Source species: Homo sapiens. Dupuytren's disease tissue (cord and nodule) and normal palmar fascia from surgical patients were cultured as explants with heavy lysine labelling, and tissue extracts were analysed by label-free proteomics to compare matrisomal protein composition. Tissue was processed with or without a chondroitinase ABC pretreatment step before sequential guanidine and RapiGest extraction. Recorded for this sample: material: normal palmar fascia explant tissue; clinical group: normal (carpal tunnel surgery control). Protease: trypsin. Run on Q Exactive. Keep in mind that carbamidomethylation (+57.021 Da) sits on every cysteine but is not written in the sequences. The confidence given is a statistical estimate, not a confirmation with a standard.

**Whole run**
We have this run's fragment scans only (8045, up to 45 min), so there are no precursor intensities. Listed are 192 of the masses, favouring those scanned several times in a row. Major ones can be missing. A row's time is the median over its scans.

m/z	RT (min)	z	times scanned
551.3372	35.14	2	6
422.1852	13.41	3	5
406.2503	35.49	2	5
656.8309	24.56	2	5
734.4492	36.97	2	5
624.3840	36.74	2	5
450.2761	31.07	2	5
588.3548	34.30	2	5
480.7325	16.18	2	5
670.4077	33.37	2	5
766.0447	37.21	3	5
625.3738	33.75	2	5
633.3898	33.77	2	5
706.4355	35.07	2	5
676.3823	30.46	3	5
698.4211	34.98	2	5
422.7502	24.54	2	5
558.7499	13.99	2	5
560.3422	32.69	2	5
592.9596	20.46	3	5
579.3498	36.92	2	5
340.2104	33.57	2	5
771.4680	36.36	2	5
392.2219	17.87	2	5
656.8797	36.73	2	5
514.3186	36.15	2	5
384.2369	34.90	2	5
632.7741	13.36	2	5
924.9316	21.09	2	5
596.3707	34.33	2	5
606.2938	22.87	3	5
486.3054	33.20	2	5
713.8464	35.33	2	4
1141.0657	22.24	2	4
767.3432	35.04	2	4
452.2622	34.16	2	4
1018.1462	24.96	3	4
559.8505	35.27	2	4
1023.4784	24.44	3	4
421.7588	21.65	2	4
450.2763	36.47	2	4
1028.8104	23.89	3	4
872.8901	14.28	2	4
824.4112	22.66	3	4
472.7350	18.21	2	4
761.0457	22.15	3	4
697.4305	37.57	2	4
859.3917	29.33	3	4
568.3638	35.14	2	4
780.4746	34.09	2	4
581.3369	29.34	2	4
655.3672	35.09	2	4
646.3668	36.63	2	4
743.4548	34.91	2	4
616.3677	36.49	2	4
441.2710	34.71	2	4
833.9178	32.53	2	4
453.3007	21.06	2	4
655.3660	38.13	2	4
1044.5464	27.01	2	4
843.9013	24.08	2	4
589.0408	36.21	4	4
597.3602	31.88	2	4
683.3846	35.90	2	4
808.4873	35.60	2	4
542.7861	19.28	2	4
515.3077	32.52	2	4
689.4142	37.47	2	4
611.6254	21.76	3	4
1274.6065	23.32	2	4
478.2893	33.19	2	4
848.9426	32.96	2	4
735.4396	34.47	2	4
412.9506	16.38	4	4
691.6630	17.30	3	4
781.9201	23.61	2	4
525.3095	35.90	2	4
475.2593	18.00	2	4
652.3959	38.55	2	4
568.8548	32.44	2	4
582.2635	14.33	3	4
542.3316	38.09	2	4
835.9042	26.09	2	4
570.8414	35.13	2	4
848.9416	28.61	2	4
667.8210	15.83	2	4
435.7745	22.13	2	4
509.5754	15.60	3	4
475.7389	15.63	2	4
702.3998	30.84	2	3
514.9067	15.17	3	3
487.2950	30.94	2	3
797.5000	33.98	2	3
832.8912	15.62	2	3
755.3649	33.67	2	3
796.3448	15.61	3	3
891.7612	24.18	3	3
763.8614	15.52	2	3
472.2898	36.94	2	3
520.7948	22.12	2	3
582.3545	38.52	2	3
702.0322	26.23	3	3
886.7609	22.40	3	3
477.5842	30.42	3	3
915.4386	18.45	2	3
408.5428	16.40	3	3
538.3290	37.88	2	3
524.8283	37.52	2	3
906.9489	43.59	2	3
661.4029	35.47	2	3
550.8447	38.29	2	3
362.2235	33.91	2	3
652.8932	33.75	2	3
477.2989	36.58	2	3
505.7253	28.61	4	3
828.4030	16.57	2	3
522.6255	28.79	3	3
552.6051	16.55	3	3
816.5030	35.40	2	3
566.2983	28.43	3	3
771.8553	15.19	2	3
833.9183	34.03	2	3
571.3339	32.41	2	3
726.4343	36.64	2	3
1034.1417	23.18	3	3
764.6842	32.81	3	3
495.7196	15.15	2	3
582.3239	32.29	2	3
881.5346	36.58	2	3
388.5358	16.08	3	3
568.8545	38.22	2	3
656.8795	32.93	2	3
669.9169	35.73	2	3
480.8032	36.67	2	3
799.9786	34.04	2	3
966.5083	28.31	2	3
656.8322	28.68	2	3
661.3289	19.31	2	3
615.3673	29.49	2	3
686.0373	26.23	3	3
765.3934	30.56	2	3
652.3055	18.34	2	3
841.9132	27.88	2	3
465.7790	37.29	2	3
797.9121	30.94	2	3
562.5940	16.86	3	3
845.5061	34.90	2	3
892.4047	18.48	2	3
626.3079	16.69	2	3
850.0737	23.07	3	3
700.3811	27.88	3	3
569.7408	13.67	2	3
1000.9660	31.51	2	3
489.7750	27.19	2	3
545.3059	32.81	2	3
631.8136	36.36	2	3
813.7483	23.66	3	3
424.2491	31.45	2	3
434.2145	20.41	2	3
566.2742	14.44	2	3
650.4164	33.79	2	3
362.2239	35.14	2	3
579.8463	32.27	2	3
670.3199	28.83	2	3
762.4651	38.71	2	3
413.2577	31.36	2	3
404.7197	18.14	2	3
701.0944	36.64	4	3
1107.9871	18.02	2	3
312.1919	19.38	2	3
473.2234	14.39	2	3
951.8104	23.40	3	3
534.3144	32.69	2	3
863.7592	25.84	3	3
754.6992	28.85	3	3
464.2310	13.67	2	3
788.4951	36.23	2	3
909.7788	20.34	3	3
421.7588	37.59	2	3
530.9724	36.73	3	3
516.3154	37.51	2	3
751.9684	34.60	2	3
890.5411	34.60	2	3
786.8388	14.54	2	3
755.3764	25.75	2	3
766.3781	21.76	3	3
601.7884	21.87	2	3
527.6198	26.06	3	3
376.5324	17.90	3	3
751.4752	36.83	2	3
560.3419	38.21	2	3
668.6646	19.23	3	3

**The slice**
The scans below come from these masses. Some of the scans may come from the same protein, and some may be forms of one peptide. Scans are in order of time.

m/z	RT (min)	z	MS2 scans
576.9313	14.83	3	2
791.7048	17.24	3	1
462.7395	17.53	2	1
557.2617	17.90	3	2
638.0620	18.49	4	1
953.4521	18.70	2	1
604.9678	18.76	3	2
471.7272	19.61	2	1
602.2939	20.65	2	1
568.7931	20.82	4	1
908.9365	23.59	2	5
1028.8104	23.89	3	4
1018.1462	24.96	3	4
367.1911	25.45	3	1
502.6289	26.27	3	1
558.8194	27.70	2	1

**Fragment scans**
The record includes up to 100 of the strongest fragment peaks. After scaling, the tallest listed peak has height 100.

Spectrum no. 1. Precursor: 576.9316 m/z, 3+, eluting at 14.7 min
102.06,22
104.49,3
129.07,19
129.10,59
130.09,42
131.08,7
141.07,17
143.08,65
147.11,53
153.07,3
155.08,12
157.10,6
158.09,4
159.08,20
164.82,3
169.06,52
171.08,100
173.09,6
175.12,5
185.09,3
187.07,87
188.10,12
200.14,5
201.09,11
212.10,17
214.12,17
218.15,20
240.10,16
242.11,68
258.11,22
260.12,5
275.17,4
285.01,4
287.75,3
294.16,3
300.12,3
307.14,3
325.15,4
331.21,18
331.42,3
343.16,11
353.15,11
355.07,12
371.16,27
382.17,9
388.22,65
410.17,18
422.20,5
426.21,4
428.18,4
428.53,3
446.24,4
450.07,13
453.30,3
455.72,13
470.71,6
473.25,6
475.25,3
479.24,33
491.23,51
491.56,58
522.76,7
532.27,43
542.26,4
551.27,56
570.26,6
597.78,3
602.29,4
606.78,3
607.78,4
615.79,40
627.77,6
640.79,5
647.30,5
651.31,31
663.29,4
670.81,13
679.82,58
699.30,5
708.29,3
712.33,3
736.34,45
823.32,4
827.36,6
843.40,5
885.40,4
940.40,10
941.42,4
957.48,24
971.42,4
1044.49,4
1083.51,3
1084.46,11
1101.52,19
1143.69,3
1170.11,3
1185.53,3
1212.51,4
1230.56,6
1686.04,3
Peptide candidates:
#1 EGAP[Oxidation]GAEGSPGRDGSP[Oxidation]GAK (prob. 90%)
From: Collagen alpha-1(I) chain (COL1A1, P02452)
Peak annotations:
ion	m/z
int. P[Oxidation]G	171.08
b2	187.07
int. GAP[Oxidation]	242.11
y4	388.22
int. P[Oxidation]G-CO	143.08
y1-H2O	129.10
y16³⁺+i	491.56
y15²⁺	679.82
y12²⁺	551.27
y1	147.11
b2-H2O	169.06
y16³⁺	491.23
y16²⁺	736.34
y6	532.27
y1-NH3	130.09
y13²⁺	615.79
y10²⁺	479.24
y14²⁺	651.31
b4	371.16
y10	957.48
b3	258.11
a1	102.06
a2	159.08
y2	218.15
y12	1101.52
int. GA	129.07
b5-H2O	410.17
b3-H2O	240.10
y15-H2O²⁺	670.81
int. PG	155.08
a4	343.16
b4-H2O	353.15
int. AE	201.09
y11²⁺	522.76
int. PGRDGS	570.26
b14²⁺	627.77
y13	1230.56
int. AE-CO	173.09
int. AP[Oxidation]-CO	157.10
y9-NH3²⁺	422.20
y7	647.30
y2-H2O	200.14
y9-NH3	843.40
y3	275.17
b5	428.18
y12-H2O²⁺	542.26
int. PGRD	426.21
y13-H2O²⁺	606.78
y5	475.25
int. AP[Oxidation]	185.09
y12-H2O	1083.51

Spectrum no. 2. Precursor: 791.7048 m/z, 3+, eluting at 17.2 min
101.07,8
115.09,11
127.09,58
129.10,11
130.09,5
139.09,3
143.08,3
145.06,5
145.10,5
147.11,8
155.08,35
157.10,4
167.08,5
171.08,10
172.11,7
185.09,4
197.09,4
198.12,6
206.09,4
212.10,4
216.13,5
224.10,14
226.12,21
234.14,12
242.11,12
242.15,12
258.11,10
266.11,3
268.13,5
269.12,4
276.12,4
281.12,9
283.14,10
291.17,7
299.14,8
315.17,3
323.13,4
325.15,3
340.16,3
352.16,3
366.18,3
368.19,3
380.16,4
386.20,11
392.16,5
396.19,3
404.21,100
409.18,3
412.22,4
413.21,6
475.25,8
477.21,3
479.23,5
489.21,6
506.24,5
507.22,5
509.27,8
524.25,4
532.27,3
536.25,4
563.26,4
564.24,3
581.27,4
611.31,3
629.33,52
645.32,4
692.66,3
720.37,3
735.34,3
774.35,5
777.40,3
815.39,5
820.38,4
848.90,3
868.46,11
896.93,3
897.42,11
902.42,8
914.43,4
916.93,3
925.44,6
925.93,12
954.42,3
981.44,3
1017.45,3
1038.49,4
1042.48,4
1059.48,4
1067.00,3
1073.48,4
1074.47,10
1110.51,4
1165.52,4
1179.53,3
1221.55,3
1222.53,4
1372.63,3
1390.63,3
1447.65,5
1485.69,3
Peptide candidates:
#1 GPSGPQGPGGPP[Oxidation]GP[Oxidation]KGNSGEPGAP[Oxidation]GSK (prob. 45%)
#2 GPSGPQGPGGP[Oxidation]P[Oxidation]GPKGNSGEPGAP[Oxidation]GSK (prob. 15%)
#3 GPSGPQGP[Oxidation]GGPP[Oxidation]GPKGNSGEPGAP[Oxidation]GSK (prob. 10%)
The peaks do not settle the modification site.
From: Collagen alpha-1(I) chain (COL1A1, P02452), if the peptide is right
Peak annotations for the leading candidate:
ion	m/z
y4	404.21
a2	127.09
y7	629.33
b2	155.08
int. PQ	226.12
b3-H2O	224.10
b3	242.11
int. P[Oxidation]K	242.15
y2	234.14
y21²⁺+i	925.93
y4-H2O	386.20
y1-H2O	129.10
int. P[Oxidation]GS	258.11
int. P[Oxidation]G	171.08
int. GPQ	283.14
b4-H2O	281.12
b4	299.14
imm(Q)	101.07
y10	902.42
y5	475.25
int. PP[Oxidation]GP[Oxidation]K	509.27
y1	147.11
y3	291.17
y21²⁺	925.44
int. P[Oxidation]KGN	413.21
int. PQ-CO	198.12
y2-H2O	216.13
b10-H2O	774.35
b6-NH3	507.22
int. GPP[Oxidation]	268.13
y1-NH3	130.09
b6-H2O	506.24
int. PS-H2O	167.08
int. SG	145.06
int. PGGPP[Oxidation]G	479.23
y9	815.39
b13	1059.48
int. GPGG	269.12
int. P[Oxidation]GP[Oxidation]K	412.22
b6	524.25
y12	1073.48
b7	581.27
b7-H2O	563.26
int. PS-CO	157.10
int. GPG	212.10
int. PS	185.09
y7-H2O	611.31
b5	396.19
a5	368.19
y21-NH3²⁺	916.93
y7²⁺	315.17
y20²⁺	896.93
int. P[Oxidation]G-CO	143.08
y6	532.27
int. GPQG	340.16
int. GGPP[Oxidation]	325.15
b7-NH3	564.24
b9	735.34

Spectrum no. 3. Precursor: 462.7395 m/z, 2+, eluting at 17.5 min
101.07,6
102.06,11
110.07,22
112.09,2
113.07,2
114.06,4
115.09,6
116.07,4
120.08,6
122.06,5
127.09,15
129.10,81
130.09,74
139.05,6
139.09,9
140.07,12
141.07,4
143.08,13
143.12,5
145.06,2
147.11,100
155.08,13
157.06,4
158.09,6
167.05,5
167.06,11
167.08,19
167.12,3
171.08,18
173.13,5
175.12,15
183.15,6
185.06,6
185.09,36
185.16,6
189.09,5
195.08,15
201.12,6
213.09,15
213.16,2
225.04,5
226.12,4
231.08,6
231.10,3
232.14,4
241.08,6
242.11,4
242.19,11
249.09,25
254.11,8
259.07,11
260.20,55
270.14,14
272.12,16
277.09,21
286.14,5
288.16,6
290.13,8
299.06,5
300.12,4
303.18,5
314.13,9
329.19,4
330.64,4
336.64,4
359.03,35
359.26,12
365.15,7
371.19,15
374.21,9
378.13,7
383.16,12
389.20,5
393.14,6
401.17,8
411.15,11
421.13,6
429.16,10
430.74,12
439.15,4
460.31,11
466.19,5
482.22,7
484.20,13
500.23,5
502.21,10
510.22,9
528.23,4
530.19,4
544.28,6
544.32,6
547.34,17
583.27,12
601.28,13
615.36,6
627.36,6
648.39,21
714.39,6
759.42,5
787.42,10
Peptide candidates:
#1 M[Oxidation]ETSTVLK (prob. 99%)
From: Collagen alpha-1(XII) chain (COL12A1, Q99715)
Peak annotations:
ion	m/z
y1	147.11
y1-H2O	129.10
y1-NH3	130.09
y2	260.20
a2	249.09
y6	648.39
b2	277.09
y5	547.34
int. TST-H2O	272.12
b2-CH4SO	213.09
int. STV-H2O	270.14
b6-CH4SO	601.28
prec-CH4SO²⁺	430.74
y3	359.26
imm(E)	102.06
b2-H2O	259.07
y4	460.31
y2-H2O	242.19
b5-CH4SO	502.21
b3-CH4SO	314.13
int. TST	290.13
b4-CH4SO	401.17
b3	378.13
int. STV	288.16
int. TSTV	389.20
y7-H2O	759.42

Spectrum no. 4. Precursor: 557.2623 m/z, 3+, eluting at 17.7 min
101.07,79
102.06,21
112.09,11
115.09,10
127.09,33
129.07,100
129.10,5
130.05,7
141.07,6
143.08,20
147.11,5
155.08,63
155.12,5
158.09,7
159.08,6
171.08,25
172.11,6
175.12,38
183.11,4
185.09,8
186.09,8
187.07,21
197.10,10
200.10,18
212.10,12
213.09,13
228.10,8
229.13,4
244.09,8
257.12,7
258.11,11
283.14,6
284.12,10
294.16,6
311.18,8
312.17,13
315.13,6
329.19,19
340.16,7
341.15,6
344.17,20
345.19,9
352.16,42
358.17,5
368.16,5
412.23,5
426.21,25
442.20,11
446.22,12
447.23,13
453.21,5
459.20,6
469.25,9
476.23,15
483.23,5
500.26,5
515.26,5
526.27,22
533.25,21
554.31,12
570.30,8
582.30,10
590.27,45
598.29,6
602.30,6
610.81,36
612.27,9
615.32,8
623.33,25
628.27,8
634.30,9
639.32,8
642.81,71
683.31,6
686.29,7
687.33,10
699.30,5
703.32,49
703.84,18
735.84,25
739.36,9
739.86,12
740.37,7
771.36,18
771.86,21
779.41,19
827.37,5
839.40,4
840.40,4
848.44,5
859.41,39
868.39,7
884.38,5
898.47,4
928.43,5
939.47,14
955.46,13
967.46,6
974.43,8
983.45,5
Peptide candidates:
#1 GAAGEPGRDGVP[Oxidation]GGP[Oxidation]GMR (prob. 70%)
From: Collagen alpha-1(III) chain (COL3A1, P02461), if the peptide is right
Peak annotations:
ion	m/z
b2	129.07
a2	101.07
y13²⁺	642.81
int. PG	155.08
y7	703.32
y6	590.27
y7²⁺	352.16
y9	859.41
y1	175.12
int. PG-CO	127.09
y15²⁺	735.84
int. P[Oxidation]G	171.08
int. PGRD	426.21
y16²⁺+i	771.86
imm(E)	102.06
int. GE	187.07
y5	533.25
int. AA	143.08
y16²⁺	771.36
b3	200.10
y4	476.23
a11	939.47
imm(R-NH3)	112.09
int. AGE	258.11
int. AA-CO	115.09
int. PGRDGV	582.30
int. GEP	284.12
y13-NH3²⁺	634.30
y10	974.43
int. P[Oxidation]GG	228.10
int. PGR	311.18
b4	257.12
y7-NH3	686.29
b10	868.39
b8-NH3²⁺	340.16
y1-NH3	158.09
y4-NH3	459.20
int. GE-CO	159.08
b11	967.46
int. GEPG	341.15
a3	172.11
b5-H2O	368.16
int. PGRDG	483.23
a10	840.40
a4	229.13

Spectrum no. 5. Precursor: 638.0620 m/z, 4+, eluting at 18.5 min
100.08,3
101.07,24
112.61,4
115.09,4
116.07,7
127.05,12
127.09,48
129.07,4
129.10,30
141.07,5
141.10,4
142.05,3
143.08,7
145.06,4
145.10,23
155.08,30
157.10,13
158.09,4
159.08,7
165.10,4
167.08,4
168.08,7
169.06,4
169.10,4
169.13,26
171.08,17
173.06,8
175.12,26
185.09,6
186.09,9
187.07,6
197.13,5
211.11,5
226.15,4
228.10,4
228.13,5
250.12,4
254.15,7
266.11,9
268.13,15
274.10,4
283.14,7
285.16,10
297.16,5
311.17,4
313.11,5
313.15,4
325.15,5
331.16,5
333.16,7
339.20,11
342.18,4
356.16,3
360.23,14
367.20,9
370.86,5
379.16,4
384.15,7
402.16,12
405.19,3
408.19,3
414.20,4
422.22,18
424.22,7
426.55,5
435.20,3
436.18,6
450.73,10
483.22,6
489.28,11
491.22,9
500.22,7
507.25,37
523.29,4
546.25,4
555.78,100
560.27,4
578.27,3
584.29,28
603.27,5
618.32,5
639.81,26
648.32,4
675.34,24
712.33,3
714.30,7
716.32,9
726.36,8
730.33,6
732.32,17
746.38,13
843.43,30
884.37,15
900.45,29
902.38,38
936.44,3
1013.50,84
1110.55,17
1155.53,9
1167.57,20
Peptide candidates: unknown

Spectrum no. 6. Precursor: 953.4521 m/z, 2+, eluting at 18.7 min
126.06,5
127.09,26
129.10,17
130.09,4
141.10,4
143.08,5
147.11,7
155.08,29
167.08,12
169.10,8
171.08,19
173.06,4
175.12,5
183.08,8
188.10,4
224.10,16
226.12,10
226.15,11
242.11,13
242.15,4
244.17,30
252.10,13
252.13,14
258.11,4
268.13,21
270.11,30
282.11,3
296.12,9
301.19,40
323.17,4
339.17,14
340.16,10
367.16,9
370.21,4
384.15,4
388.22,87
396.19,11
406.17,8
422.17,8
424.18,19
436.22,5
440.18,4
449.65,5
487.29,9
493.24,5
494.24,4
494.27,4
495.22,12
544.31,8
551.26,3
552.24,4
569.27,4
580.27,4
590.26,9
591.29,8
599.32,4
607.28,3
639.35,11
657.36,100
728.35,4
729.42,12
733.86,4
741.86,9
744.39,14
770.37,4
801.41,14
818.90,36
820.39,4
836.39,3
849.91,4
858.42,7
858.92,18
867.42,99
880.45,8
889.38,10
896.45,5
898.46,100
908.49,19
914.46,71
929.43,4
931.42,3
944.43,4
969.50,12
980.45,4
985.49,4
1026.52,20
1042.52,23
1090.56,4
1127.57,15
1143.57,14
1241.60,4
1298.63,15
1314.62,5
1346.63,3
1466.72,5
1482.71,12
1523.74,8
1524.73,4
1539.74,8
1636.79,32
Peptide candidates:
#1 DGPPGP[Oxidation]AGNTGAPGSP[Oxidation]GVSGPK (prob. 50%)
#2 DGPP[Oxidation]GPAGNTGAPGSP[Oxidation]GVSGPK (prob. 20%)
The peaks do not settle the modification site.
From: Collagen alpha-1(III) chain (COL3A1, P02461), if the peptide is right
Peak annotations for the leading candidate:
ion	m/z
y7	657.36
y10	898.46
y20²⁺	867.42
y4	388.22
y3	301.19
y19²⁺	818.90
y19	1636.79
b3	270.11
y2	244.17
int. GP	155.08
int. GP-CO	127.09
int. PGP[Oxidation]	268.13
y12	1026.52
b5	424.18
int. GP[Oxidation]	171.08
y1-H2O	129.10
y15	1298.63
y13	1127.57
a4	339.17
int. GPP	252.13
y9	801.41
y8	744.39
b3-H2O	252.10
a3	242.11
y11	969.50
y17	1482.71
a5	396.19
y2-H2O	226.15
y7-H2O	639.35
int. GAP	226.12
y17²⁺	741.86
b4	367.16
y5	487.29
b7-H2O	590.26
int. AP	169.10
b5-H2O	406.17
y18	1539.74
y6	544.31
y10-H2O	880.45
y1	147.11
y20-H2O²⁺	858.42
int. PPGP[Oxidation]AG	493.24
int. GP[Oxidation]-CO	143.08
int. PPGP[Oxidation]A	436.22
int. GSP[Oxidation]	258.11
y14	1241.60
y1-NH3	130.09
int. AP-CO	141.10
y4-H2O	370.21
b2	173.06
y18²⁺	770.37

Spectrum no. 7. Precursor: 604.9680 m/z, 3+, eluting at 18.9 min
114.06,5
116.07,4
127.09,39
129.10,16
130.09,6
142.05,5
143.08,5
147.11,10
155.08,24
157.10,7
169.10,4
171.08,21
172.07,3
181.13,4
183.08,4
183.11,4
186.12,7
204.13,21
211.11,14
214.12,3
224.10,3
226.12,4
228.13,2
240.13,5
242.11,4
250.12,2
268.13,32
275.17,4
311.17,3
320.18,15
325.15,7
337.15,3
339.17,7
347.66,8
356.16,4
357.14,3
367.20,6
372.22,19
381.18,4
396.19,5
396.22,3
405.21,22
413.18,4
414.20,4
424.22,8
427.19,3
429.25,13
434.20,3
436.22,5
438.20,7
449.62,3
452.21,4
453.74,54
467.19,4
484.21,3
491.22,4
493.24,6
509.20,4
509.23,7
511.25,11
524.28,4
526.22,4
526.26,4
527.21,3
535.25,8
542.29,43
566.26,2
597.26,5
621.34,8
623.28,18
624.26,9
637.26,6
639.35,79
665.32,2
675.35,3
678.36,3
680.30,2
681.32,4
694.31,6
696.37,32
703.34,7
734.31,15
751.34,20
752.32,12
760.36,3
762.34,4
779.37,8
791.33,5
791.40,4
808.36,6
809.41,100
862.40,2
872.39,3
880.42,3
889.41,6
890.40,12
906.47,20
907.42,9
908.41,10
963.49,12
Peptide candidates:
#1 VGPP[Oxidation]GPSGNAGPP[Oxidation]GPP[Oxidation]GPAGK (prob. 70%)
From: Collagen alpha-1(I) chain (COL1A1, P02452), if the peptide is right
Peak annotations:
ion	m/z
y9	809.41
y7	639.35
y10²⁺	453.74
y6	542.29
int. GP-CO	127.09
int. GPP[Oxidation]	268.13
y8	696.37
int. GP	155.08
y9²⁺	405.21
y2	204.13
int. P[Oxidation]G	171.08
y10	906.47
y4	372.22
a2	129.10
y7²⁺	320.18
int. PP[Oxidation]	211.11
y5	429.25
b11-NH3	890.40
y11	963.49
y1	147.11
b11	907.42
b9	779.37
b5	424.22
int. PP[Oxidation]GPP[Oxidation]G	535.25
int. AGPP[Oxidation]	339.17
int. GPP[Oxidation]G	325.15
b2	157.10
int. P[Oxidation]GPP[Oxidation]G	438.20
y2-H2O	186.12
int. PP[Oxidation]GPSG	509.23
b4	367.20
b11-H2O	889.41
y1-NH3	130.09
int. PP[Oxidation]GPAG	493.24
int. PP[Oxidation]GPA	436.22
int. P[Oxidation]GPAG	396.19
int. P[Oxidation]G-CO	143.08
int. PP[Oxidation]GPS	452.21
y3	275.17
b9-NH3	762.34
int. PP[Oxidation]-CO	183.11
int. P[Oxidation]GPP[Oxidation]	381.18
int. PA	169.10
int. AGP	226.12
int. PSGN	356.16
int. GPS	242.11
int. P[Oxidation]GPSGN	526.22
int. GN	172.07
int. PSGNAG	484.21
int. GPS-H2O	224.10
a5	396.22
int. PSGNA	427.19
b8	665.32

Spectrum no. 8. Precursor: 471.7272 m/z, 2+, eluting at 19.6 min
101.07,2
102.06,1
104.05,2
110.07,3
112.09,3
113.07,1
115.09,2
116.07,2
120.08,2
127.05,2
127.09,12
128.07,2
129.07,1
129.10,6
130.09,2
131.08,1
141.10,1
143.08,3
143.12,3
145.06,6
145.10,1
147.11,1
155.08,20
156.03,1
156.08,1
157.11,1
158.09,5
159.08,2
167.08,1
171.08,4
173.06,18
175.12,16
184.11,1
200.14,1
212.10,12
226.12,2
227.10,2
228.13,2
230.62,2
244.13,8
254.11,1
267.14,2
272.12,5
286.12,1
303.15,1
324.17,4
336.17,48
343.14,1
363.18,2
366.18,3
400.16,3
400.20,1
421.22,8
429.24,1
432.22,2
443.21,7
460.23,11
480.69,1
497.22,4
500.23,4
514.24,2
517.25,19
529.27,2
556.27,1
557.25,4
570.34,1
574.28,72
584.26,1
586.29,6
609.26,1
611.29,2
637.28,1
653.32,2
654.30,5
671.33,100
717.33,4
Peptide candidates:
#1 DGVPGGPGMR (prob. 99%)
From: Collagen alpha-1(III) chain (COL3A1, P02461)
Peak annotations:
ion	m/z
y7	671.33
y6	574.28
y7²⁺	336.17
int. PG	155.08
y5	517.25
b2	173.06
y1	175.12
int. PG-CO	127.09
int. PGG	212.10
y4	460.23
a3	244.13
y4-NH3	443.21
a2	145.06
y7-NH3	654.30
y1-NH3	158.09
b3	272.12
y5-NH3	500.23
y6-NH3	557.25
int. PGGPGM	497.22
int. PGGPG	366.18
imm(R-NH3)	112.09
y3	363.18
imm(M)	104.05
int. PGM	286.12
y1-H2O	157.11
int. GPGM	343.14
b3-H2O	254.11

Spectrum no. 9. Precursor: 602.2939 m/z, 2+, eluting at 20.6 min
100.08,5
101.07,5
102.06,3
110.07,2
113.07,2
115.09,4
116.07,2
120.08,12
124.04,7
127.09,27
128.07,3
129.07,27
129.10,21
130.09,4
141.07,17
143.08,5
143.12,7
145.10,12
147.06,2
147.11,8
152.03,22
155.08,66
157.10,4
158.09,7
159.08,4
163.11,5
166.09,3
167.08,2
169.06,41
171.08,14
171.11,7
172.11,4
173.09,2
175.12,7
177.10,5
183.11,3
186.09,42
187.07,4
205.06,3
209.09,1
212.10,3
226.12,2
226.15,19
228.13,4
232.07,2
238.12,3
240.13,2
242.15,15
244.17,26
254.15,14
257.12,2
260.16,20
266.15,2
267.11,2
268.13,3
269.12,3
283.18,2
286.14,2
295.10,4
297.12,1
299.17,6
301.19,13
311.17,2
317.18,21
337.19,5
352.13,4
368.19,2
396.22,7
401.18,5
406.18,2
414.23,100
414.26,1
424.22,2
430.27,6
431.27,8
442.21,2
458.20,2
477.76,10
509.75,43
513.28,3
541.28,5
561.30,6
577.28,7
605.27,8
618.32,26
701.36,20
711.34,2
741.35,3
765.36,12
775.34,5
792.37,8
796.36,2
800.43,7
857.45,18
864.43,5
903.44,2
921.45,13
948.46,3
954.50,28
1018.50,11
Peptide candidates:
#1 GQPGVM[Oxidation]GFP[Oxidation]GPK (prob. 70%)
From: Collagen alpha-1(III) chain (COL3A1, P02461) (or a close relative), if the peptide is right
Peak annotations:
ion	m/z
y4	414.23
y10²⁺	509.75
b2	186.09
b2-NH3	169.06
y10-CH4SO	954.50
y2	244.17
y6	618.32
y1-H2O	129.10
y7-CH4SO	701.36
y2-H2O	226.15
y9-CH4SO	857.45
int. PGV	254.15
y3	301.19
y9	921.45
imm(F)	120.08
y7	765.36
y10	1018.50
y10-CH4SO²⁺	477.76
int. PGVM[Oxidation]GF	605.27
y1	147.11
a2	158.09
y4-H2O	396.22
y8-CH4SO	800.43
y5	561.30
imm(Q)	101.07
int. PGVM[Oxidation]	401.18
y8	864.43
int. M[Oxidation]GF	352.13
y1-NH3	130.09
int. P[Oxidation]GP	268.13
y3-H2O	283.18
int. PGVM[Oxidation]G	458.20

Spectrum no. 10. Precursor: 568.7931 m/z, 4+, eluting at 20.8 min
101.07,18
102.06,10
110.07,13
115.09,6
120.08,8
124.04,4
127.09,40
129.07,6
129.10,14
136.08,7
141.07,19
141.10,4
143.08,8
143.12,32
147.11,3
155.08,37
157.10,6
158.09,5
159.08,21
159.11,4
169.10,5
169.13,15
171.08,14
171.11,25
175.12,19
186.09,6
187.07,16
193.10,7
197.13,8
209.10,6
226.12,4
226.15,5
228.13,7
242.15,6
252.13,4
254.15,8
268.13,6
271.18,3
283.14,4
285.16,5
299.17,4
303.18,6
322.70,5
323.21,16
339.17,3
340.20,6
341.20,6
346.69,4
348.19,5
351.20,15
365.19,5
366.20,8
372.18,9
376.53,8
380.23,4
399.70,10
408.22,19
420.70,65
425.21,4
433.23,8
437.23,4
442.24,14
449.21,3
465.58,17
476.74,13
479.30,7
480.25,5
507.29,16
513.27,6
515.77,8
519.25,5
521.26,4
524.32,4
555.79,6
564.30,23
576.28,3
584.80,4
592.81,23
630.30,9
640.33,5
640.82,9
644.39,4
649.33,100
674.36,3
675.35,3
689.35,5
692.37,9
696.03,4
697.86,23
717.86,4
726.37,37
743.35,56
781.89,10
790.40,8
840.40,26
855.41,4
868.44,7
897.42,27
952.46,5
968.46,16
Peptide candidates:
#1 GEPGPVGVQGPP[Oxidation]GPAGEEGKRGAR (prob. 90%)
From: Collagen alpha-1(I) chain (COL1A1, P02452)
Peak annotations:
ion	m/z
y13²⁺	649.33
y15²⁺	726.37
y11²⁺	564.30
y14²⁺	697.86
y12²⁺	592.81
a2	159.08
y1	175.12
int. PGPVG	408.22
imm(Q)	101.07
y14³⁺	465.58
b2	187.07
int. PGPVGV	507.29
int. PGPV	351.20
imm(E)	102.06
y16-NH3²⁺	781.89
y13-NH3²⁺	640.82
y10²⁺	515.77
y16²⁺	790.40
int. GPV	254.15
y13³⁺	433.23
y11³⁺	376.53
y18²⁺	868.44
y11-NH3²⁺	555.79
int. GPP[Oxidation]	268.13
y3	303.18
y9²⁺	480.25
int. GVQ	285.16
y14-NH3²⁺	689.35
y6²⁺	322.70
b6-H2O	519.25
y1-NH3	158.09
y13-H2O²⁺	640.33
y6	644.39
y22³⁺	696.03
y15-NH3²⁺	717.86
int. GPA	226.12
int. PGP	252.13
int. QGP	283.14
b7-H2O	576.28
b8-H2O	675.35
int. P[Oxidation]GPA	339.17

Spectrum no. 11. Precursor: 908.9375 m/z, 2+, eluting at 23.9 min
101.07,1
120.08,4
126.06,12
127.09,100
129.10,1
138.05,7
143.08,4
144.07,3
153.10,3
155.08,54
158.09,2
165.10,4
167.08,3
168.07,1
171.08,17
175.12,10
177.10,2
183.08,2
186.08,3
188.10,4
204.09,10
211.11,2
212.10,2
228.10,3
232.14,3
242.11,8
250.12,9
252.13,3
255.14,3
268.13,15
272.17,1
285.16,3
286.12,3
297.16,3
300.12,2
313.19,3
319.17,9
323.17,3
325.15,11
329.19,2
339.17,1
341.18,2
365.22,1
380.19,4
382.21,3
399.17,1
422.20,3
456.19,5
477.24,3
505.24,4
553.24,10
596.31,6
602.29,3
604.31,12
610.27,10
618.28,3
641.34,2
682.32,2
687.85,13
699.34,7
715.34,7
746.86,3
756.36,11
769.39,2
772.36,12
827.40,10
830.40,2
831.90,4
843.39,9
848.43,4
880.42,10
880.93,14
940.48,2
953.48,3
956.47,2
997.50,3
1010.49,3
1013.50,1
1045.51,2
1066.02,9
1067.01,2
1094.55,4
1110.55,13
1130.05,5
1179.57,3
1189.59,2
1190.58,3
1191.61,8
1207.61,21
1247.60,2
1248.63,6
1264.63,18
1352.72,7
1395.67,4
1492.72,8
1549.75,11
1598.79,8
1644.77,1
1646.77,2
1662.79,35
Peptide candidates:
#1 GPP[Oxidation]GPMGPP[Oxidation]GLAGPPGESGR (prob. 45%)
#2 GPP[Oxidation]GPMGPPGLAGPP[Oxidation]GESGR (prob. 25%)
The peaks do not settle the modification site.
From: Collagen alpha-1(I) chain (COL1A1, P02452), if the peptide is right
Peak annotations for the leading candidate:
ion	m/z
a2	127.09
b2	155.08
y18	1662.79
y13	1207.61
y14	1264.63
int. P[Oxidation]G	171.08
b3	268.13
y19²⁺+i	880.93
y12	1110.55
y13²⁺	604.31
b4	325.15
y8	756.36
y17	1549.75
y19²⁺	880.42
b7	610.27
y1	175.12
b6	553.24
y9	827.40
y3	319.17
b3-H2O	250.12
y16	1492.72
y7	699.34
int. P[Oxidation]GPMG	456.19
y5	505.24
int. P[Oxidation]G-CO	143.08
y18²⁺	831.90
y15	1395.67
y11	997.50
y6	602.29
int. GPP	252.13
y16²⁺	746.86
y13-NH3	1190.58
a4	297.16
int. GPM	286.12
y2	232.14
int. AGPP	323.17
b5	422.20
y14-NH3	1247.60
y10	940.48
y7-NH3	682.32
int. PP[Oxidation]	211.11
y13-H2O	1189.59
y1-NH3	158.09
int. P[Oxidation]GPM	399.17
y18-H2O	1644.77

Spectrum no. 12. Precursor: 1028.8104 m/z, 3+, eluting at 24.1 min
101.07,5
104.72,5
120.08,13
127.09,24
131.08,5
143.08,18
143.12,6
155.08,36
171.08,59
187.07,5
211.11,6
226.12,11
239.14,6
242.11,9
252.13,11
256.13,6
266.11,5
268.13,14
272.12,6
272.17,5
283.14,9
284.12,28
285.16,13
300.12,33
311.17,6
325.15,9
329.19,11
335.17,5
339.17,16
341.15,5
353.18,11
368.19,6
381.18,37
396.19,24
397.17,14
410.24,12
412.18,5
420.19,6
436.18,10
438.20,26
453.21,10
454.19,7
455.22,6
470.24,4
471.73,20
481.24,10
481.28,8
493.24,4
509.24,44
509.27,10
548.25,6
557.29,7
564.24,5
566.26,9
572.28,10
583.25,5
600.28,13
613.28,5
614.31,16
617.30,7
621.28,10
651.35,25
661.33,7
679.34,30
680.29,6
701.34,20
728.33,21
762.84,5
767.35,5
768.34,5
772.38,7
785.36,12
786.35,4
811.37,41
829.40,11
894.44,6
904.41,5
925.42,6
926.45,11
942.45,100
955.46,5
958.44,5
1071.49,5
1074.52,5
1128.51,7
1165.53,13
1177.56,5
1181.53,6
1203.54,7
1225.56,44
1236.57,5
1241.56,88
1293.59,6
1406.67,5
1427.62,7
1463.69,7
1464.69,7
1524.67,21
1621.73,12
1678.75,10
Peptide candidates:
#1 GLP[Oxidation]GPP[Oxidation]GAP[Oxidation]GPQGFQGPPGEP[Oxidation]GEP[Oxidation]GASGPMGPR (prob. 50%)
#2 GLP[Oxidation]GPP[Oxidation]GAP[Oxidation]GPQGFQGPP[Oxidation]GEPGEP[Oxidation]GASGPMGPR (prob. 5%)
The peaks do not settle the modification site.
From: Collagen alpha-1(I) chain (COL1A1, P02452), if the peptide is right
Peak annotations for the leading candidate:
ion	m/z
y10	942.45
y13	1241.56
int. P[Oxidation]GPP[Oxidation]GA	509.24
y17²⁺	811.37
int. P[Oxidation]GPP[Oxidation]	381.18
int. GEP[Oxidation]	300.12
b8	679.34
int. PGE	284.12
int. P[Oxidation]GPP[Oxidation]G	438.20
a8	651.35
int. P[Oxidation]GPQ	396.19
y16	1524.67
y10²⁺	471.73
y7	701.34
y6	614.31
int. PP[Oxidation]GA	339.17
int. P[Oxidation]GP	268.13
int. PGEP[Oxidation]	397.17
imm(F)	120.08
int. P[Oxidation]GPQGF	600.28
y17	1621.73
y3	329.19
int. GPP	252.13
y9	829.40
y13²⁺	621.28
int. P[Oxidation]GPQG	453.21
y18	1678.75
int. GPQ	283.14
int. GPP[Oxidation]G	325.15
int. P[Oxidation]GA	242.11
y5	557.29
b16+i	1464.69
y25²⁺	1203.54
b8-H2O	661.33
y12	1128.51
b16	1463.69
y8	772.38
int. PGEP[Oxidation]G	454.19
y15	1427.62
y10-NH3	925.42
a2	143.12
int. PGE-H2O	266.11
y2	272.17
b15	1406.67
int. P[Oxidation]GAP[Oxidation]G	412.18
b12	1074.52
imm(Q)	101.07
y16²⁺	762.84
y11	1071.49

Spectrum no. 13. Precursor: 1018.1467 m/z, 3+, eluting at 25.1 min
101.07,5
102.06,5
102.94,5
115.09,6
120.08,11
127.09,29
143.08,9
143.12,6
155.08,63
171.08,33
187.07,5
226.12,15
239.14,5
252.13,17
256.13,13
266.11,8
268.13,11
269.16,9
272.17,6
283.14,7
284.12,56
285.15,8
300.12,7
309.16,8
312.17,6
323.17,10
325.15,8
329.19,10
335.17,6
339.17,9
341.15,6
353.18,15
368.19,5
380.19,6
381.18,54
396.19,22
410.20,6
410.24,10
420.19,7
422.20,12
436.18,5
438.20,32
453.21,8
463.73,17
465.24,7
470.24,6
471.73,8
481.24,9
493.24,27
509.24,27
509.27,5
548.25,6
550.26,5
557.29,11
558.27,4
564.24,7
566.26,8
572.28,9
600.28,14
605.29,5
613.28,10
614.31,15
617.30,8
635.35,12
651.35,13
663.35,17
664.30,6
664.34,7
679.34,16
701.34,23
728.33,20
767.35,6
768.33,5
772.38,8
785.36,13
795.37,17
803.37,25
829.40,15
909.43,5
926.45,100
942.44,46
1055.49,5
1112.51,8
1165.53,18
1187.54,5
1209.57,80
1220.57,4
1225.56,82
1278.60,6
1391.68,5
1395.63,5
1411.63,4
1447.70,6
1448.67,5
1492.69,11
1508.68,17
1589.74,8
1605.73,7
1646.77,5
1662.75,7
Peptide candidates:
#1 GLP[Oxidation]GPP[Oxidation]GAPGPQGFQGPP[Oxidation]GEPGEPGASGPMGPR (prob. 35%)
#2 GLP[Oxidation]GPPGAP[Oxidation]GPQGFQGPP[Oxidation]GEPGEPGASGPMGPR (prob. 15%)
#3 GLP[Oxidation]GPPGAP[Oxidation]GPQGFQGPPGEP[Oxidation]GEPGASGPMGPR (prob. 10%)
The peaks do not settle the modification site.
From: Collagen alpha-1(I) chain (COL1A1, P02452), if the peptide is right
Peak annotations for the leading candidate:
ion	m/z
y10	926.45
y13	1209.57
int. GEP	284.12
int. P[Oxidation]GPP[Oxidation]	381.18
int. P[Oxidation]GPP[Oxidation]G	438.20
int. PP[Oxidation]GAPG	493.24
int. P[Oxidation]GPP[Oxidation]GA	509.24
y17²⁺	803.37
y7	701.34
int. QGPP[Oxidation]	396.19
int. PGP	252.13
y10²⁺	463.73
y16	1508.68
b8	679.34
y9	829.40
y6	614.31
int. GAP	226.12
a8	651.35
y5	557.29
imm(F)	120.08
int. P[Oxidation]GP	268.13
y3	329.19
b4-H2O	323.17
int. PP[Oxidation]GA	339.17
y12	1112.51
int. GEP-H2O	266.11
int. GPP[Oxidation]G	325.15
y8	772.38
int. GPQ	283.14
y18	1662.75
int. P[Oxidation]GE	300.12
y17	1605.73
y12-NH3²⁺	548.25
int. PGPQ	380.19
b16	1447.70
y2	272.17
int. GEPG	341.15
a2	143.12
y3-NH3	312.17
y13²⁺	605.29
imm(Q)	101.07
y15	1395.63
y10-NH3	909.43
y25²⁺	1187.54
imm(E)	102.06
y11	1055.49
int. PQGFQ	558.27

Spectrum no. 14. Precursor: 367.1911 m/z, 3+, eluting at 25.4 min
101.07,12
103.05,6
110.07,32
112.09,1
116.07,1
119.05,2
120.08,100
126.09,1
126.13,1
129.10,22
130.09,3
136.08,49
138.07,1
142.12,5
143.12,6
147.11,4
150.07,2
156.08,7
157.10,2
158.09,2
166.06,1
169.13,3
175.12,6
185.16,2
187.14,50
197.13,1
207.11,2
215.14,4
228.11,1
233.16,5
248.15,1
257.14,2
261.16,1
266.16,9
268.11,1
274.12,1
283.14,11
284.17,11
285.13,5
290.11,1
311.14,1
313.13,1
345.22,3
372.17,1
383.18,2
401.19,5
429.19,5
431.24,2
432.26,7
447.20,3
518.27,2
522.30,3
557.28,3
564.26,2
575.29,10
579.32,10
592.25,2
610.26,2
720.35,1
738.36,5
Peptide candidates:
#1 TLFYGSFHK (prob. 99%)
From: Collagen alpha-1(XII) chain (COL12A1, Q99715)
Peak annotations:
ion	m/z
imm(F)	120.08
a2	187.14
imm(Y)	136.08
imm(H)	110.07
y1-H2O	129.10
y2	284.17
int. FY-CO	283.14
y5	575.29
y2-H2O	266.16
int. GSFH	429.19
y6	738.36
int. LF-CO	233.16
int. FH	285.13
y1	147.11
b2	215.14
y5-H2O	557.28
y1-NH3	130.09
int. FH-CO	257.14
y3	431.24
y4	518.27
int. SFH	372.17
int. FY	311.14
int. LF	261.16
b2-H2O	197.13
y6-H2O	720.35

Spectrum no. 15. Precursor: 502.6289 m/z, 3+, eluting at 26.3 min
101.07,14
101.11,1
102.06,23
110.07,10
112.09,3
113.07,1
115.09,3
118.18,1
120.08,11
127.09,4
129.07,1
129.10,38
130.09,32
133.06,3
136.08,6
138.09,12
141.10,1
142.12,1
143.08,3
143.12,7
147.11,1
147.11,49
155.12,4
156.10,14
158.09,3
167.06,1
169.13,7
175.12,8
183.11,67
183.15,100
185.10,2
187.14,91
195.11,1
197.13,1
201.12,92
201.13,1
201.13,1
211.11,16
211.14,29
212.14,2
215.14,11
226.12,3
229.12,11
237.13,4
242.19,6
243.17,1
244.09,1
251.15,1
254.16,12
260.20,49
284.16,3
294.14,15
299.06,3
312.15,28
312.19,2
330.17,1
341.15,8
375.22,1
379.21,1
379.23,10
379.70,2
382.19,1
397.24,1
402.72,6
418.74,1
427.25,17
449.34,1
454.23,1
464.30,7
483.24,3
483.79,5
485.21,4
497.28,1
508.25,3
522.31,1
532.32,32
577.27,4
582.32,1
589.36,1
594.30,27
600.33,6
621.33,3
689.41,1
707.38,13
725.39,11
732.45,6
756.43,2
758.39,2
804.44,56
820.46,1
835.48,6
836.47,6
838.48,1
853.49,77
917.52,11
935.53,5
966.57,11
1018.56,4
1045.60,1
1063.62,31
Peptide candidates:
#1 EVTLPLPRPQDLK (prob. 99%)
From: Collagen alpha-1(XII) chain (COL12A1, Q99715)
Peak annotations:
ion	m/z
int. LP-CO	183.15
a2	201.12
int. TL-CO	187.14
y7	853.49
y1	147.11
y2	260.20
y1-H2O	129.10
y1-NH3	130.09
y9²⁺	532.32
y9	1063.62
int. LP	211.14
b3-H2O	312.15
int. PRPQD	594.30
a1	102.06
y7²⁺	427.25
b2-H2O	211.11
imm(Q)	101.07
int. PRPQDL	707.38
int. PR	254.16
b2	229.12
y8	966.57
int. TL	215.14
int. PQD	341.15
int. PLPR	464.30
y7-NH3	836.47
y7-H2O	835.48
y5	600.33
y2-H2O	242.19
y8²⁺	483.79
imm(R-NH3)	112.09
int. PQ	226.12
int. TLP	312.19
y6	756.43
b3	330.17
y2-NH3	243.17
int. PQDL	454.23
int. PLPRPQ	689.41
y7-NH3²⁺	418.74
y5-H2O	582.32
imm(K)	101.11
y3	375.22
int. TL-H2O	197.13
int. QD	244.09
Looks chimeric with: LMHLEFGR, 2+, precursor 501.76. Ions: y1 175.12, y3 379.21, b3 382.19, y4 508.25, y5 621.33, y6 758.39

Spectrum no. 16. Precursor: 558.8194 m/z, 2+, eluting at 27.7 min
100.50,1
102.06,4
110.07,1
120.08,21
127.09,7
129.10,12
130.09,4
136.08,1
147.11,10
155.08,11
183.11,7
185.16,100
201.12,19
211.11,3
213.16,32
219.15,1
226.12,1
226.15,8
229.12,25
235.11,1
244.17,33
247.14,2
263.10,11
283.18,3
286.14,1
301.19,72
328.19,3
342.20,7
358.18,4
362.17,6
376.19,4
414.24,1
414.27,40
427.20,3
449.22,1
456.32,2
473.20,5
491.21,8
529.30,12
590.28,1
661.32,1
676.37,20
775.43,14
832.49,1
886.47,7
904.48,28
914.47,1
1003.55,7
Peptide candidates:
#1 IVEVFDIGPK (prob. 99%)
From: Collagen alpha-1(XII) chain (COL12A1, Q99715)
Peak annotations:
ion	m/z
a2	185.16
y3	301.19
y4	414.27
y2	244.17
b2	213.16
y8	904.48
int. VE	229.12
imm(F)	120.08
y6	676.37
int. VE-CO	201.12
y7	775.43
y1-H2O	129.10
y5	529.30
int. GP	155.08
int. FD	263.10
y1	147.11
int. EVFD	491.21
y2-H2O	226.15
y9	1003.55
b3	342.20
y8-H2O	886.47
int. GP-CO	127.09
int. VFD	362.17
imm(E)	102.06
int. EVF-H2O	358.18
y1-NH3	130.09
int. EVF	376.19
y3-H2O	283.18
int. VE-H2O	211.11
int. VEV	328.19
int. VF	247.14
int. VF-CO	219.15
int. DIG	286.14
int. FD-CO	235.11

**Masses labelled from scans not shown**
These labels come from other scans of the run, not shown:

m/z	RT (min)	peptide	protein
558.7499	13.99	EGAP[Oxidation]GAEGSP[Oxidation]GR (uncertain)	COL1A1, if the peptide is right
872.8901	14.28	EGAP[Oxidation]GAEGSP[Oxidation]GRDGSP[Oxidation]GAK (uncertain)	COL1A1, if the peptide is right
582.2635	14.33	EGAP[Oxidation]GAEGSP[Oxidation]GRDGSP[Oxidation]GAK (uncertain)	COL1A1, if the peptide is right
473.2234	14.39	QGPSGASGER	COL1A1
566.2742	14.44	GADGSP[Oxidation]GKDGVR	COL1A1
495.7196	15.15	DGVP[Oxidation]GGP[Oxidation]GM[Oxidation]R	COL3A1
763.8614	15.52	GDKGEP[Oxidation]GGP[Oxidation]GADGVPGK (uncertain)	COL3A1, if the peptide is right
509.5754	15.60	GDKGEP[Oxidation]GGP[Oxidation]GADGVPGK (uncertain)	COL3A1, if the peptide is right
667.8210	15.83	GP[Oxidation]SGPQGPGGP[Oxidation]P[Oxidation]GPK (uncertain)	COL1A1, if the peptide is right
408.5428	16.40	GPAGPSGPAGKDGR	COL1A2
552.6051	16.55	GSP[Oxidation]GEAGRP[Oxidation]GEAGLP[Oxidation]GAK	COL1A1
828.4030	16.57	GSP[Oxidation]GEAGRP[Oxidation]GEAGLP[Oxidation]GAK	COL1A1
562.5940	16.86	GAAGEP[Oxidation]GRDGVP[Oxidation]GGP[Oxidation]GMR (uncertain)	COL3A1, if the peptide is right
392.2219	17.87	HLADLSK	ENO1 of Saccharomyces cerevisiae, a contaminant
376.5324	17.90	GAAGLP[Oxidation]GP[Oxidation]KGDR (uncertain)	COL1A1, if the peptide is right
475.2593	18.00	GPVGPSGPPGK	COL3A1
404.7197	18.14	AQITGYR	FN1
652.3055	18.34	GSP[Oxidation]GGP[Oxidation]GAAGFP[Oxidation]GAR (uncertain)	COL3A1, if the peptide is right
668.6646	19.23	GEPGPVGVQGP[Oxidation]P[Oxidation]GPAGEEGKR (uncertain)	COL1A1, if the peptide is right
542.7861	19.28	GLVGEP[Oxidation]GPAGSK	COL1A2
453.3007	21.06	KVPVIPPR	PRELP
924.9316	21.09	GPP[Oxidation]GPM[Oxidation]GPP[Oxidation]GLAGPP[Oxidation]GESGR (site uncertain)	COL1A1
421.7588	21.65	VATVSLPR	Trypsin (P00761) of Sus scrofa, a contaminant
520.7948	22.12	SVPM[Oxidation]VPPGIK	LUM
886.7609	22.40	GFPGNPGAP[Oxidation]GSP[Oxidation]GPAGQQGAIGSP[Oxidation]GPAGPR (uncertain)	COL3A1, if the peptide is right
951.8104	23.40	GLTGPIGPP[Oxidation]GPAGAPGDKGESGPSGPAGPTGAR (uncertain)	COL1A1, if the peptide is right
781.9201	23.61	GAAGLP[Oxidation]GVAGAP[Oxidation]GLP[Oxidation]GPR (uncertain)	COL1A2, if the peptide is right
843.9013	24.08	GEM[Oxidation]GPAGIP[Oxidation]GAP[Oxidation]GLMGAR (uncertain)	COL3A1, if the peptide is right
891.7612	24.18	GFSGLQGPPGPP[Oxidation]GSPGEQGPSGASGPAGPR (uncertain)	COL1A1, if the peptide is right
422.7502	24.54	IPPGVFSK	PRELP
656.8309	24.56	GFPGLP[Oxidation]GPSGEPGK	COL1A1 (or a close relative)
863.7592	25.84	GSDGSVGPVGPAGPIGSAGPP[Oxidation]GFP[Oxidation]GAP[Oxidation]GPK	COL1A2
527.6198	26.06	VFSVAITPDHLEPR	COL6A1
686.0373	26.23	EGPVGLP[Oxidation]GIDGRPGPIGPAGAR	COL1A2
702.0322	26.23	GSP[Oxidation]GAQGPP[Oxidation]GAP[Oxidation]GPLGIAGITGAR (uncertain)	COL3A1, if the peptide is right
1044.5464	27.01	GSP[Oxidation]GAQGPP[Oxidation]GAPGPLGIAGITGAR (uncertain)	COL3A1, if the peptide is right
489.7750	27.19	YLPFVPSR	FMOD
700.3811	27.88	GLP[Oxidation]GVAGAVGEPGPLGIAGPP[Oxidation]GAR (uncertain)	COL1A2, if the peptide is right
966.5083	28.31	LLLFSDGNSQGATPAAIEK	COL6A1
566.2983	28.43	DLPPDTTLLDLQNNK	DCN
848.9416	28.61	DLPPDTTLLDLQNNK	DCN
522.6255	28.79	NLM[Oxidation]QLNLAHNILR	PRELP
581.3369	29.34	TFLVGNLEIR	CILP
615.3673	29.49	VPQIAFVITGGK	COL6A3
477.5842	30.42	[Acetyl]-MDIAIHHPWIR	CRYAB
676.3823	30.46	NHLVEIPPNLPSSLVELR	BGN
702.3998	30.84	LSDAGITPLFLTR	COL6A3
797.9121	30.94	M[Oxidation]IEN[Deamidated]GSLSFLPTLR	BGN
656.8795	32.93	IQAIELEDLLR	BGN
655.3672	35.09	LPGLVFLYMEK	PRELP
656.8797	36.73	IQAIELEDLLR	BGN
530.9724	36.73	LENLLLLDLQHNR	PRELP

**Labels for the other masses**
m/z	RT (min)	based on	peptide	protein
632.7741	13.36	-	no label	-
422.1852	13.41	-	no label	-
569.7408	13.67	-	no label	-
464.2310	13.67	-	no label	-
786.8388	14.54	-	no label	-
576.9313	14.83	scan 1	EGAP[Oxidation]GAEGSPGRDGSP[Oxidation]GAK	COL1A1
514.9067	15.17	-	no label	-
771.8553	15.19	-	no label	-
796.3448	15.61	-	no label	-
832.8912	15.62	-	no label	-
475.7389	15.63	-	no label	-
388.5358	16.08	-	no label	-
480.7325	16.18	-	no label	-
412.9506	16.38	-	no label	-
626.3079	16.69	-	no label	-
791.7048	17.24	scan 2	GPSGPQGPGGPP[Oxidation]GP[Oxidation]KGNSGEPGAP[Oxidation]GSK (only a guess)	COL1A1, if the peptide is right
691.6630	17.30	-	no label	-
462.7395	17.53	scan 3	M[Oxidation]ETSTVLK	COL12A1
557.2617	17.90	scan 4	GAAGEPGRDGVP[Oxidation]GGP[Oxidation]GMR (uncertain)	COL3A1, if the peptide is right
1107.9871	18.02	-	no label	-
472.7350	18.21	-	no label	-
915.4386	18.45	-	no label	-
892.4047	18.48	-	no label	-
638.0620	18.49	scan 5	no label	-
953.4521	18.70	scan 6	DGPPGP[Oxidation]AGNTGAPGSP[Oxidation]GVSGPK (only a guess)	COL3A1, if the peptide is right
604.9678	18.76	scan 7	VGPP[Oxidation]GPSGNAGPP[Oxidation]GPP[Oxidation]GPAGK (uncertain)	COL1A1, if the peptide is right
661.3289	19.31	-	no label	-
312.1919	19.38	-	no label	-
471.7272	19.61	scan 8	DGVPGGPGMR	COL3A1
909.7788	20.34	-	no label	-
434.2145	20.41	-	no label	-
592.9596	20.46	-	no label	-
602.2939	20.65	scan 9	GQPGVM[Oxidation]GFP[Oxidation]GPK (uncertain)	COL3A1 (or a close relative), if the peptide is right
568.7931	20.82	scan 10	GEPGPVGVQGPP[Oxidation]GPAGEEGKRGAR	COL1A1
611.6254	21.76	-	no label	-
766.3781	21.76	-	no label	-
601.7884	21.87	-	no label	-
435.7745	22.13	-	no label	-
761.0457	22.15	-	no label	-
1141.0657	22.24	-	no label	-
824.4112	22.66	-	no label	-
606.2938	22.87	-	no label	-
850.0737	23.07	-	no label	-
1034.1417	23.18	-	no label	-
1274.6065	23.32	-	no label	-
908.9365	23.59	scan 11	GPP[Oxidation]GPMGPP[Oxidation]GLAGPPGESGR (only a guess)	COL1A1, if the peptide is right
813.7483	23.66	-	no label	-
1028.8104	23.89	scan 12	GLP[Oxidation]GPP[Oxidation]GAP[Oxidation]GPQGFQGPPGEP[Oxidation]GEP[Oxidation]GASGPMGPR (uncertain)	COL1A1, if the peptide is right
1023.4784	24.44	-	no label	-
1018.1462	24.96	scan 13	GLP[Oxidation]GPP[Oxidation]GAPGPQGFQGPP[Oxidation]GEPGEPGASGPMGPR (only a guess)	COL1A1, if the peptide is right
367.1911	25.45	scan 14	TLFYGSFHK	COL12A1
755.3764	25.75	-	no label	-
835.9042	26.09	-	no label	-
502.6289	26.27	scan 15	EVTLPLPRPQDLK	COL12A1
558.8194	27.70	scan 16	IVEVFDIGPK	COL12A1
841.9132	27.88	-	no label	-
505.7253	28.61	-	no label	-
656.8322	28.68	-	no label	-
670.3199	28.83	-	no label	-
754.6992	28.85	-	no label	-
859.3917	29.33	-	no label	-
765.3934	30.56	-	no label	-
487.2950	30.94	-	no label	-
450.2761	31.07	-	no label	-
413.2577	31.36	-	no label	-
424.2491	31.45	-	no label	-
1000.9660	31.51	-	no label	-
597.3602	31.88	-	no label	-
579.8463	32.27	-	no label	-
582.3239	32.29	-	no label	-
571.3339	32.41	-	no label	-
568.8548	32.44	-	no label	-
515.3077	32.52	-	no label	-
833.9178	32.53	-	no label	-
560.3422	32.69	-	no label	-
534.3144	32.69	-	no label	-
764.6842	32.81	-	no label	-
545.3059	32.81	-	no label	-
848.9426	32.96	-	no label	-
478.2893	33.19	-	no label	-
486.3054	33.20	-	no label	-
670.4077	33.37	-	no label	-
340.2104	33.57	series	likely an ethoxylated polymer, one of a series 44.026 Da apart in neutral mass	-
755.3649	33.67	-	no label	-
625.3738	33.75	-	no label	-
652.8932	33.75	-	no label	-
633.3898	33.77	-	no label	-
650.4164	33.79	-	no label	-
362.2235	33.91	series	likely an ethoxylated polymer, one of a series 44.026 Da apart in neutral mass	-
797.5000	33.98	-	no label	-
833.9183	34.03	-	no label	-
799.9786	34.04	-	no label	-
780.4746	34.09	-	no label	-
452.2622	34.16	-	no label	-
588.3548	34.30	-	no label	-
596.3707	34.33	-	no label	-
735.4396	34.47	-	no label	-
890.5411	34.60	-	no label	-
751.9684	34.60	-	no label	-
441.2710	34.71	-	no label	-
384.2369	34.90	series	likely an ethoxylated polymer, one of a series 44.026 Da apart in neutral mass	-
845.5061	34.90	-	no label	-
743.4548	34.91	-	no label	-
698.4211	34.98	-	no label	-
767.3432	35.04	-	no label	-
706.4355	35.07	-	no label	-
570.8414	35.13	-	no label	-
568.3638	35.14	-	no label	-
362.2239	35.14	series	likely an ethoxylated polymer, one of a series 44.026 Da apart in neutral mass	-
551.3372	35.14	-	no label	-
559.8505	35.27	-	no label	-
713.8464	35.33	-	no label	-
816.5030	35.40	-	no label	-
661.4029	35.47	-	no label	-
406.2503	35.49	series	likely an ethoxylated polymer, one of a series 44.026 Da apart in neutral mass	-
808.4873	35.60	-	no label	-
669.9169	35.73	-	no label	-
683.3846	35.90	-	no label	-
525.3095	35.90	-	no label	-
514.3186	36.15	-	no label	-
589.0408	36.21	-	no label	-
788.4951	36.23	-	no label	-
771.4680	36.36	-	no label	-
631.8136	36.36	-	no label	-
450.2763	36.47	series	likely an ethoxylated polymer, one of a series 44.026 Da apart in neutral mass	-
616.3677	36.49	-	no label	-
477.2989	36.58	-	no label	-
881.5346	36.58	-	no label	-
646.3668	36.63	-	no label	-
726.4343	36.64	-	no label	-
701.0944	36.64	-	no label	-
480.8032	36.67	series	likely an ethoxylated polymer, one of a series 44.026 Da apart in neutral mass	-
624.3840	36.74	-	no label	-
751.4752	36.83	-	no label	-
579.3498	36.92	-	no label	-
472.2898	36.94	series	likely an ethoxylated polymer, one of a series 44.026 Da apart in neutral mass	-
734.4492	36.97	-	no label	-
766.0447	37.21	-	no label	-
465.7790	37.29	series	likely an ethoxylated polymer, one of a series 44.026 Da apart in neutral mass	-
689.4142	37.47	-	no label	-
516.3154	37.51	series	likely an ethoxylated polymer, one of a series 44.026 Da apart in neutral mass	-
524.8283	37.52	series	likely an ethoxylated polymer, one of a series 44.026 Da apart in neutral mass	-
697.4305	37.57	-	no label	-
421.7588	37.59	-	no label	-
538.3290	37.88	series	likely an ethoxylated polymer, one of a series 44.026 Da apart in neutral mass	-
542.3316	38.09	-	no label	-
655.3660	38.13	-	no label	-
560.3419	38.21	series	likely an ethoxylated polymer, one of a series 44.026 Da apart in neutral mass	-
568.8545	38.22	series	likely an ethoxylated polymer, one of a series 44.026 Da apart in neutral mass	-
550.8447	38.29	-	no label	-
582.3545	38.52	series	likely an ethoxylated polymer, one of a series 44.026 Da apart in neutral mass	-
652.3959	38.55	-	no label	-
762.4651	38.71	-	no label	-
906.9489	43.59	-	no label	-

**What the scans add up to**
- Scans 1 and 10: 2 peptides of Collagen alpha-1(I) chain (COL1A1, P02452). These scans cover residues 449-472 and 1015-1033 of its 1464 residues. Scans 2, 7, 11, 12 and 13 may belong here too.
- Scans 3, 14, 15 and 16: 4 peptides of Collagen alpha-1(XII) chain (COL12A1, Q99715). These scans cover residues 1225-1234, 1435-1442, 1561-1573 and 2642-2650 of its 3063 residues.